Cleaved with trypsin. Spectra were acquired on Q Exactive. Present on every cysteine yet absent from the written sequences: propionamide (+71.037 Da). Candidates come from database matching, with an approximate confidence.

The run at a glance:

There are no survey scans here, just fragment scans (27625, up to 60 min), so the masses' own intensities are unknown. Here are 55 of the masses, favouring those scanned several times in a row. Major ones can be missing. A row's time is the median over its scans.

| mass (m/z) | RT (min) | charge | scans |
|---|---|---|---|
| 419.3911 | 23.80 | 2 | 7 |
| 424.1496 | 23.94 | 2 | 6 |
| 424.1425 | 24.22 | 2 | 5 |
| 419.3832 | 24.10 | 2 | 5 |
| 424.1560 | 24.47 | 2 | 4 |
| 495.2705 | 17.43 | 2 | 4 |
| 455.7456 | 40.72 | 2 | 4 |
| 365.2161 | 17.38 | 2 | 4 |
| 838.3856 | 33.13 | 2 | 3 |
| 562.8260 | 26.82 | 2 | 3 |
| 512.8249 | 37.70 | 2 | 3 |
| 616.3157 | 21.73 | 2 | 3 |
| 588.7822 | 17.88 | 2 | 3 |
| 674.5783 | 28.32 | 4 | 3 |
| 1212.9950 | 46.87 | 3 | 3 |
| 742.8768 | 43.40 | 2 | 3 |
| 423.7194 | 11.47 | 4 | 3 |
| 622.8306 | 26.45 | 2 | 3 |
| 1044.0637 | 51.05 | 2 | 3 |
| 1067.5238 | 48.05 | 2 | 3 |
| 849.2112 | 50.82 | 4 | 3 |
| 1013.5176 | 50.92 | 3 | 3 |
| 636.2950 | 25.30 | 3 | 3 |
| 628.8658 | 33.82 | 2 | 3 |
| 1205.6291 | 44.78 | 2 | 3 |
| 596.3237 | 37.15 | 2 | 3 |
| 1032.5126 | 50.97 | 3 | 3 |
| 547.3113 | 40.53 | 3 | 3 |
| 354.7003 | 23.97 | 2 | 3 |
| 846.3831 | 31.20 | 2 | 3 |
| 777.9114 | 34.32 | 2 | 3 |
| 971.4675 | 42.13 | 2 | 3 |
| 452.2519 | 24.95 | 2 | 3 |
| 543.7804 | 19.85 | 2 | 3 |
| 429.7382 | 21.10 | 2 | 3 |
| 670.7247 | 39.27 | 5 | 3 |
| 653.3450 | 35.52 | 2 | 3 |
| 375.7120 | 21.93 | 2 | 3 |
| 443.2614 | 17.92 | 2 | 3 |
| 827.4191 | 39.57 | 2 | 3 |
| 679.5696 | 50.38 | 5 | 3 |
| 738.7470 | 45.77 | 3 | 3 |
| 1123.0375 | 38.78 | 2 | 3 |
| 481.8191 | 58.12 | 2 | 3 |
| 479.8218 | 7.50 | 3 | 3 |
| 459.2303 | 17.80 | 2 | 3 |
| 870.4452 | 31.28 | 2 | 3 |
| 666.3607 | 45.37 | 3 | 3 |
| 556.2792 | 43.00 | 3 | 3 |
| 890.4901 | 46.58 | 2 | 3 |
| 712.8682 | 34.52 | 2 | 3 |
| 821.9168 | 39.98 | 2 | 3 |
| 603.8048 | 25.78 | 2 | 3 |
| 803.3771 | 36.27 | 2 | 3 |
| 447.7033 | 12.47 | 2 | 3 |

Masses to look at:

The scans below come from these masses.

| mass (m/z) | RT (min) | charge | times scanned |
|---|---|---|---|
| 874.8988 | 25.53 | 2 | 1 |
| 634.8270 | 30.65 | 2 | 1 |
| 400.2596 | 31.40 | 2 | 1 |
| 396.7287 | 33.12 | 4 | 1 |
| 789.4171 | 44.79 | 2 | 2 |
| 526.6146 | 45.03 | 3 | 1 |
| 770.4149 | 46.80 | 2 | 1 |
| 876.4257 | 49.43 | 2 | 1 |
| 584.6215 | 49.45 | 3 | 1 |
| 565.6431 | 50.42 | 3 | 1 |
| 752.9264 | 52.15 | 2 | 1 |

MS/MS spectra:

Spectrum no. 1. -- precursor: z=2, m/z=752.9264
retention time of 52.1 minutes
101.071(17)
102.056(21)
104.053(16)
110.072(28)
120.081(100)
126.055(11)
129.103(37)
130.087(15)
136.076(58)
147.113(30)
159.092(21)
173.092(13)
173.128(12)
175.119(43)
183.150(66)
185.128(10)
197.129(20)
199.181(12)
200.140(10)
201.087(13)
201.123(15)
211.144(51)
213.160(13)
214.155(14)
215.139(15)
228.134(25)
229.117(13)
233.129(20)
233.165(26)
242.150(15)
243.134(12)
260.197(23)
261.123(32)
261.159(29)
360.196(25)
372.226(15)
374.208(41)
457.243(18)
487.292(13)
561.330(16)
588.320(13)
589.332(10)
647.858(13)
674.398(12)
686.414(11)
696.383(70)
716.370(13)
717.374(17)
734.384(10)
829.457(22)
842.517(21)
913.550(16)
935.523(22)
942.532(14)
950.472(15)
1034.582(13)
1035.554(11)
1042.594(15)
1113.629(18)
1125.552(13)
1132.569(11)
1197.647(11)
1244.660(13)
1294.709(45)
Assigned peaks: 102.056 [immonium E] | 120.081 [immonium F] | 129.103 [y1-18] | 130.087 [y1-17] | 136.076 [immonium Y] | 147.113 [y1] | 183.150 [a2] | 211.144 [b2] | 260.197 [y2] | 457.243 [internal PPYV] | 561.330 [y5] | 647.858 [y11(2+)] | 696.383 [y12(2+)] | 734.384 [internal PYVFNI] | 935.523 [y8] | 1034.582 [y9] | 1197.647 [y10] | 1294.709 [y11]
ID: LPPYVFNITAELK (0.99)
Likely interfering peptide: FLMAEAGVLVAEVR, 2+, precursor 752.91. Ions: 175.119 [y1] | 261.159 [b2] | 913.550 [y9] | 1042.594 [y10] | 1113.629 [y11] | 1244.660 [y12]

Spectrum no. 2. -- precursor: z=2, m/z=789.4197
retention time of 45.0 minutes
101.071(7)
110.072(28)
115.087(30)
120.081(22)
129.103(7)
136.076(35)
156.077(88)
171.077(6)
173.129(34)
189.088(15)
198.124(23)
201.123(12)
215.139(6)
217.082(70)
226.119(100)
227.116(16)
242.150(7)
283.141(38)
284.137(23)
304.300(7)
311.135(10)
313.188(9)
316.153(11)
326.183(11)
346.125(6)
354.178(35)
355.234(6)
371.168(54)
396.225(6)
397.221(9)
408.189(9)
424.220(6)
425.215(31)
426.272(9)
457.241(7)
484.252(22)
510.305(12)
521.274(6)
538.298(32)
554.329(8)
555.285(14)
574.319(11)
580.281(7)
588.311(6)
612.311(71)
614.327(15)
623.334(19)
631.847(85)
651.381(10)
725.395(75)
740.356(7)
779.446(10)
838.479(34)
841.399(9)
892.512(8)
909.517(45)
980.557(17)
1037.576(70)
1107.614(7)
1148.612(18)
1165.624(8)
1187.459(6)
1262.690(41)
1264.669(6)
Assigned peaks: 101.071 [immonium Q] | 110.072 [immonium H] | 156.077 [y1] | 173.129 [internal IS-28] | 189.088 [a2] | 198.124 [internal PQ-28] | 201.123 [internal IS] | 217.082 [b2] | 226.119 [internal PQ] | 227.116 [y2] | 242.150 [internal LGA] | 283.141 [internal PQG] | 284.137 [y3] | 313.188 [internal GAAI] | 316.153 [b3] | 354.178 [internal PQGA] | 355.234 [internal AILG] | 371.168 [y4] | 425.215 [internal PQGAA] | 484.252 [y5] | 538.298 [internal PQGAAI] | 555.285 [y6] | 574.319 [y13-18(2+)] | 612.311 [y7] | 623.334 [y14-17(2+)] | 631.847 [y14(2+)] | 725.395 [y8] | 740.356 [b8] | 838.479 [y9] | 909.517 [y10] | 980.557 [y11] | 1037.576 [y12] | 1148.612 [y13-17] | 1165.624 [y13] | 1262.690 [y14]
ID: TDVPQGAAILGAISGAH (0.99)

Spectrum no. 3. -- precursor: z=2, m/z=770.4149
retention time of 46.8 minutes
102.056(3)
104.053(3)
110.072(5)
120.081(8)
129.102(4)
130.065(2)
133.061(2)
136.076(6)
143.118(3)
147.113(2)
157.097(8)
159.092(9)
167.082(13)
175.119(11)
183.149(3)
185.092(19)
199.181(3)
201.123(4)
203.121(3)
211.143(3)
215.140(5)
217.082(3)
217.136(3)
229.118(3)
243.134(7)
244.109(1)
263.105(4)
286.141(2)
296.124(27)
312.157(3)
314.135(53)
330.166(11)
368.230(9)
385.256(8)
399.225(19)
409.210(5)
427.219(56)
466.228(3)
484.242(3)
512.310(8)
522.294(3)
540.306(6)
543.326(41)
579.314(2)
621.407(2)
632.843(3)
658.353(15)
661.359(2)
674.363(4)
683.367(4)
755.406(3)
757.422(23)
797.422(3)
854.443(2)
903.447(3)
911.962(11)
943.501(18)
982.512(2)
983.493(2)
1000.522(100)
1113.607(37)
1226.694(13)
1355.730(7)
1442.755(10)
Assigned peaks: 102.056 [immonium E] | 157.097 [a2] | 159.092 [immonium W] | 167.082 [b2-18] | 175.119 [y1] | 183.149 [internal PL-28] | 185.092 [b2] | 211.143 [internal PL] | 215.140 [internal EL-28] | 217.082 [internal SE] | 243.134 [internal EL] | 244.109 [internal GW] | 286.141 [a3] | 296.124 [b3-18] | 312.157 [internal SEL-18] | 314.135 [b3] | 330.166 [internal SEL] | 368.230 [y3-17] | 385.256 [y3] | 399.225 [a4] | 409.210 [b4-18] | 427.219 [b4] | 512.310 [a5] | 522.294 [b5-18] | 540.306 [b5] | 543.326 [y5] | 579.314 [b6-18] | 658.353 [y6] | 757.422 [y7] | 943.501 [y8] | 982.512 [y9-18] | 983.493 [y9-17] | 1000.522 [y9] | 1113.607 [y10] | 1226.694 [y11] | 1355.730 [y12] | 1442.755 [y13]
ID: PSELIGWVDGTPLR (0.99)

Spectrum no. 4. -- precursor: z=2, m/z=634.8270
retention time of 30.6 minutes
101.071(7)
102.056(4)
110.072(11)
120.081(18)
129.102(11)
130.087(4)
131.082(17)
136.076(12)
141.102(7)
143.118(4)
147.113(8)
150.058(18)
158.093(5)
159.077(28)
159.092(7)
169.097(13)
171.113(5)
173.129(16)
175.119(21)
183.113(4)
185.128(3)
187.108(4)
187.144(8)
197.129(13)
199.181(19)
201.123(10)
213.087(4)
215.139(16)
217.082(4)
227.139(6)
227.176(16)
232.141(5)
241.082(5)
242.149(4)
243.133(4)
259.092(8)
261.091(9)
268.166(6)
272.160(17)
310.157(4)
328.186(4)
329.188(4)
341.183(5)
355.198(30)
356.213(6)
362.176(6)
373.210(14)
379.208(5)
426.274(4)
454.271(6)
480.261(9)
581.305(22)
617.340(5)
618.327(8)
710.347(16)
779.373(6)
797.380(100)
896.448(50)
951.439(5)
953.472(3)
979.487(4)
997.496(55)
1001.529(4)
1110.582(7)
Assigned peaks: 102.056 [immonium E] | 120.081 [immonium F] | 131.082 [a2] | 158.093 [y1-17] | 159.077 [b2] | 169.097 [internal VS-18] | 173.129 [internal TV-28] | 175.119 [y1] | 183.113 [internal TV-18] | 185.128 [internal AL] | 187.108 [internal VS] | 187.144 [internal LT-28] | 197.129 [internal LT-18] | 201.123 [internal TV] | 215.139 [internal LT] | 217.082 [internal SE] | 232.141 [y2] | 272.160 [b3] | 355.198 [b4-18] | 373.210 [b4] | 379.208 [y3] | 454.271 [b5-18] | 480.261 [y4] | 581.305 [y5] | 710.347 [y6] | 779.373 [y7-18] | 797.380 [y7] | 896.448 [y8] | 979.487 [y9-18] | 997.496 [y9] | 1110.582 [y10]
ID: SALTVSETTFGR (0.99)

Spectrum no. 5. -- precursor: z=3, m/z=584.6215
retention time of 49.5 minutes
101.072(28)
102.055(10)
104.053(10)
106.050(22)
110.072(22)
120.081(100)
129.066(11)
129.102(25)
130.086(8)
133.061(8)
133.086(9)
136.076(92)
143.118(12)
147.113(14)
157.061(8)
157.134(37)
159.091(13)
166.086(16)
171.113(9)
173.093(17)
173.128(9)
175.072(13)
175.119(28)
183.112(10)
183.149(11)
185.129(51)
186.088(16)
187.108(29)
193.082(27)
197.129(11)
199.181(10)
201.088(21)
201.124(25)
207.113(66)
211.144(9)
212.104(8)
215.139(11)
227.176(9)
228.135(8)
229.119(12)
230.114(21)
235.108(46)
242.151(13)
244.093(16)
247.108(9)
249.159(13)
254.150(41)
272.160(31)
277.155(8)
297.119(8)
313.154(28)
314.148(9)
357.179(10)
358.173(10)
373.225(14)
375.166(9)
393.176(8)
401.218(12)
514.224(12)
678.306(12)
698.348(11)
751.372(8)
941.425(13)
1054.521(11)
Assigned peaks: 101.072 [immonium Q] | 102.055 [immonium E] | 106.050 [y1] | 136.076 [immonium Y] | 173.093 [a2] | 175.072 [y2-18] | 193.082 [y2] | 201.088 [b2] | 230.114 [a3] | 314.148 [internal GQQ] | 357.179 [internal LDQ] | 375.166 [internal YTQ-18] | 393.176 [internal YTQ] | 514.224 [b5] | 698.348 [b7] | 941.425 [b9] | 1054.521 [b10]
ID: AEGQQALDQLYTQLSS (0.75); another sequence or form (0.25)

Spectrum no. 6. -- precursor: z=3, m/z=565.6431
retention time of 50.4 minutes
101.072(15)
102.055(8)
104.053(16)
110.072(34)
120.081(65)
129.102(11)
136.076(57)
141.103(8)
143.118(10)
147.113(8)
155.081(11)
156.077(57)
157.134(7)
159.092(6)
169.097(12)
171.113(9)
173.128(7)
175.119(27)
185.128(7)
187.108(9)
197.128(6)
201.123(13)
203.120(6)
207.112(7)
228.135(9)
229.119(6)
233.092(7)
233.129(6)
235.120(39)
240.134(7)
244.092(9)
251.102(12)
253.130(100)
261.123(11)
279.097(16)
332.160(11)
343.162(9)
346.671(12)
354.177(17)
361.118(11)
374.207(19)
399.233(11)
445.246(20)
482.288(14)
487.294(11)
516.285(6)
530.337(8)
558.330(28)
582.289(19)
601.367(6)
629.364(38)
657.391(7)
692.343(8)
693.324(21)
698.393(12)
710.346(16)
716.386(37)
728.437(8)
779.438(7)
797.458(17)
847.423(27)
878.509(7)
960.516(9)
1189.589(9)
Assigned peaks: 101.072 [immonium Q] | 110.072 [immonium H] | 136.076 [immonium Y] | 141.103 [a2] | 143.118 [internal AV-28] | 156.077 [y1] | 157.134 [internal IA-28] | 169.097 [b2] | 171.113 [internal AV] | 185.128 [internal IA] | 187.108 [internal VS] | 201.123 [internal DI-28] | 228.135 [internal VQ] | 229.119 [internal DI] | 233.129 [internal PY-28] | 235.120 [y2-18] | 244.092 [internal QD] | 253.130 [y2] | 261.123 [internal PY] | 332.160 [b3] | 343.162 [internal VQD] | 346.671 [y6-18(2+)] | 354.177 [y3] | 374.207 [internal PYL] | 445.246 [b4] | 487.294 [internal PYLI] | 530.337 [a5] | 558.330 [b5] | 582.289 [y5] | 629.364 [b6] | 692.343 [y6-18] | 693.324 [y6-17] | 710.346 [y6] | 728.437 [b7] | 797.458 [b8-18]
ID: APYLIAVSAVQDITPH (0.99)

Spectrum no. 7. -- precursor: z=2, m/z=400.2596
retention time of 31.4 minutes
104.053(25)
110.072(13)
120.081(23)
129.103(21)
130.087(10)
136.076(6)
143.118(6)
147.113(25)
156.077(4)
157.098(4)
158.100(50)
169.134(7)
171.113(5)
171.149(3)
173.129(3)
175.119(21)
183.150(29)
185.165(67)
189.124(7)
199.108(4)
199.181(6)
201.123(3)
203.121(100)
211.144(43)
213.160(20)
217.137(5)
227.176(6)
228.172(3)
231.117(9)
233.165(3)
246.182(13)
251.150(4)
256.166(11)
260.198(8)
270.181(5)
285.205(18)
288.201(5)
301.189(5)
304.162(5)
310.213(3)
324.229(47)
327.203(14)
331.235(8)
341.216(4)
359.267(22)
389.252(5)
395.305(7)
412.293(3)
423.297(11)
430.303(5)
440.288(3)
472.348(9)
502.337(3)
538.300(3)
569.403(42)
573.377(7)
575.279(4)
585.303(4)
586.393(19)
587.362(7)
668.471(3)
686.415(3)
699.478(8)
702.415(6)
Assigned peaks: 104.053 [immonium M] | 129.103 [y1-18] | 130.087 [y1-17] | 147.113 [y1] | 203.121 [a2] | 228.172 [y2-18] | 231.117 [b2] | 246.182 [y2] | 285.205 [y5(2+)] | 310.213 [internal VPI] | 324.229 [internal PIL] | 359.267 [y3] | 423.297 [internal VPIL] | 472.348 [y4] | 569.403 [y5] | 668.471 [y6]
ID: MVPILVK (0.95)
Likely interfering peptide: VLGVVALK, 2+, precursor 399.78. Ions: 213.160 [b2] | 260.198 [y2] | 270.181 [b3] | 331.235 [y3] | 430.303 [y4] | 586.393 [y6] | 699.478 [y7]

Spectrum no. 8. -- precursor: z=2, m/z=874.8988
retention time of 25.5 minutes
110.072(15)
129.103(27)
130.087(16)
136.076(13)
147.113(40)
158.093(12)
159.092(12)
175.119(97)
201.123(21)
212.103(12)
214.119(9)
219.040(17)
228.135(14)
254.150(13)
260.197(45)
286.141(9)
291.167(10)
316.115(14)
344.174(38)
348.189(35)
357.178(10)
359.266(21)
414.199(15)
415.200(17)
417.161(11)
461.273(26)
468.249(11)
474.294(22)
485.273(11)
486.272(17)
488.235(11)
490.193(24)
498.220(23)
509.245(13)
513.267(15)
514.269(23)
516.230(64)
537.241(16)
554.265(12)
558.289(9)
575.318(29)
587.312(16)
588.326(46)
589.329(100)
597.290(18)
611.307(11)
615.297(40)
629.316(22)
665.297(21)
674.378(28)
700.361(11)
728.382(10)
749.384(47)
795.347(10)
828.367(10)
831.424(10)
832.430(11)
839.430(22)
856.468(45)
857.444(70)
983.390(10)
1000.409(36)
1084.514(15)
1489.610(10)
Assigned peaks: 110.072 [immonium H] | 129.103 [y1-18] | 130.087 [y1-17] | 136.076 [immonium Y] | 147.113 [y1] | 260.197 [y2] | 286.141 [b3] | 490.193 [internal DPNY] | 509.245 [a5] | 537.241 [b5] | 665.297 [b6] | 749.384 [y6] | 828.367 [b7] | 983.390 [b9-17] | 1000.409 [b9] | 1084.514 [y9] | 1489.610 [b13]
ID: DGLNHQYGDPNYDIK (0.99)

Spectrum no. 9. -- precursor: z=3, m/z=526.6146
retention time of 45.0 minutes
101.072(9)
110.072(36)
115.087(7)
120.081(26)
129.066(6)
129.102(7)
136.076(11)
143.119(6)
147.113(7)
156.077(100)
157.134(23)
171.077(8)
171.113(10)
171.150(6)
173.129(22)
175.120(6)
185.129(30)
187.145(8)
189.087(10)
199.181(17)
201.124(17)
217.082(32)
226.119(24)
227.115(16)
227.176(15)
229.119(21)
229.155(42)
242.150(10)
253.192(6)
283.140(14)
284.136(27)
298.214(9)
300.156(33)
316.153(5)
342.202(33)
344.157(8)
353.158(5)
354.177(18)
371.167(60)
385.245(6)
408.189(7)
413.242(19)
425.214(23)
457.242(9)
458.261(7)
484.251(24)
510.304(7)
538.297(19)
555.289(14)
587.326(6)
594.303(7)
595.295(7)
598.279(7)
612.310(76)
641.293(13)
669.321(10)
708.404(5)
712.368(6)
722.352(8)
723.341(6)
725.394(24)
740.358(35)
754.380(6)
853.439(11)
Same neutral mass as scan 2, at another charge and at about the same time. Recurring here: scan 2's y1, y2, y3, y4, y5, y6, y7 and y8.
Assigned peaks: 101.072 [immonium Q] | 110.072 [immonium H] | 129.066 [internal GA] | 143.119 [internal LG-28] | 156.077 [y1] | 157.134 [internal AI-28] | 171.113 [internal LG] | 173.129 [internal IS-28] | 185.129 [internal AI] | 189.087 [a2] | 199.181 [internal IL-28] | 201.124 [internal IS] | 217.082 [b2] | 226.119 [internal PQ] | 227.115 [y2] | 227.176 [internal IL] | 242.150 [internal LGA] | 283.140 [internal PQG] | 284.136 [y3] | 298.214 [internal AIL] | 316.153 [b3] | 353.158 [y4-18] | 354.177 [internal PQGA] | 371.167 [y4] | 425.214 [internal PQGAA] | 484.251 [y5] | 538.297 [internal PQGAAI] | 555.289 [y6] | 594.303 [y7-18] | 598.279 [b6] | 612.310 [y7] | 669.321 [b7] | 712.368 [a8] | 722.352 [b8-18] | 725.394 [y8] | 740.358 [b8] | 853.439 [b9]
ID: TDVPQGAAILGAISGAH (0.99)

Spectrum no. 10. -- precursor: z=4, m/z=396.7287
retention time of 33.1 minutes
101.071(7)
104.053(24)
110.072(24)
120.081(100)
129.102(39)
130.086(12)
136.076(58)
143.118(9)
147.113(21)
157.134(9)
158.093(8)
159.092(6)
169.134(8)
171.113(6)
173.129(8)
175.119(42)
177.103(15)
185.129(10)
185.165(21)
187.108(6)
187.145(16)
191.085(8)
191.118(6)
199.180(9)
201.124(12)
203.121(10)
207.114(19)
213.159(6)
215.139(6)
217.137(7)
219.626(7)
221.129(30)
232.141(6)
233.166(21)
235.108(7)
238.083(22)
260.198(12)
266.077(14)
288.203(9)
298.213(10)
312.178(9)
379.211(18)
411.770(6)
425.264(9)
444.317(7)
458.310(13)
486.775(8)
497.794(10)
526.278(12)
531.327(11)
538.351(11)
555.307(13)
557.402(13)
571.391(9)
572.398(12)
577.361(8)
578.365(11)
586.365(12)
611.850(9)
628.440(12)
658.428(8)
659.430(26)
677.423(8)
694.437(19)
Assigned peaks: 110.072 [immonium H] | 120.081 [immonium F] | 158.093 [y1-17] | 175.119 [y1] | 187.145 [a2] | 215.139 [b2] | 312.178 [y2] | 411.770 [y7(2+)] | 425.264 [y3] | 497.794 [y9(2+)] | 538.351 [y4] | 555.307 [y10(2+)] | 611.850 [y11(2+)] | 694.437 [y6]
ID: ITFIDGDKGVLLHR (0.99)

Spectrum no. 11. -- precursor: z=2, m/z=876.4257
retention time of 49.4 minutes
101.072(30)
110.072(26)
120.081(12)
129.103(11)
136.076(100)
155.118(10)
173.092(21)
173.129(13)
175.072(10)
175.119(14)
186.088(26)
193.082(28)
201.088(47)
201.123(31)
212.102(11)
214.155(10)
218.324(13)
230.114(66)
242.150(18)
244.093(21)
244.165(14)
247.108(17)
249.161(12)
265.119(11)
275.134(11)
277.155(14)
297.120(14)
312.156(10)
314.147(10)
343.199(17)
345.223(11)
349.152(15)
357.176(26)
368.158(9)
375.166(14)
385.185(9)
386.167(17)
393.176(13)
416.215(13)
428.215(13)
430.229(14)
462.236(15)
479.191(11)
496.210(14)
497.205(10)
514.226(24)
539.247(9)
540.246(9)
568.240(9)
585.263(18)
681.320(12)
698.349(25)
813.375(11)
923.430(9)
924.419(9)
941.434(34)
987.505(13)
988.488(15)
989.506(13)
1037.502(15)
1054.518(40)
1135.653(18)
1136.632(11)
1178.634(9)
Assigned peaks: 101.072 [immonium Q] | 136.076 [immonium Y] | 173.092 [a2] | 173.129 [internal LS-28] | 175.072 [y2-18] | 186.088 [internal GQ] | 193.082 [y2] | 201.088 [b2] | 201.123 [internal LS] | 214.155 [internal QL-28] | 230.114 [a3] | 242.150 [internal QL] | 244.093 [internal DQ] | 247.108 [internal YT-18] | 249.161 [internal LY-28] | 265.119 [internal YT] | 277.155 [internal LY] | 314.147 [internal GQQ] | 343.199 [internal TQL] | 357.176 [internal LDQ] | 368.158 [b4-18] | 375.166 [internal YTQ-18] | 385.185 [internal GQQA] | 386.167 [b4] | 393.176 [internal YTQ] | 416.215 [y4-18] | 428.215 [internal QALD] | 430.229 [internal TQLS] | 497.205 [b5-17] | 514.226 [b5] | 568.240 [b6-17] | 585.263 [b6] | 681.320 [b7-17] | 698.349 [b7] | 813.375 [b8] | 923.430 [b9-18] | 941.434 [b9] | 1054.518 [b10]
ID: AEGQQALDQLYTQLSS (0.99)

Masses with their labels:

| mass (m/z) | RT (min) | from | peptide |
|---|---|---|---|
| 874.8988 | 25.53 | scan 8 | DGLNHQYGDPNYDIK |
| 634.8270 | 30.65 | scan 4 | SALTVSETTFGR |
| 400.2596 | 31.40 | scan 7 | MVPILVK |
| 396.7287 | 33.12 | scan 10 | ITFIDGDKGVLLHR |
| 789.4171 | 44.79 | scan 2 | TDVPQGAAILGAISGAH |
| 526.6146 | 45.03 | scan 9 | TDVPQGAAILGAISGAH |
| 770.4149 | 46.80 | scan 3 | PSELIGWVDGTPLR |
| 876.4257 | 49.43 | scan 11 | AEGQQALDQLYTQLSS |
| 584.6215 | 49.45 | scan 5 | AEGQQALDQLYTQLSS (uncertain) |
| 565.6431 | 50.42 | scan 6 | APYLIAVSAVQDITPH |
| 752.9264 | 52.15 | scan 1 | LPPYVFNITAELK |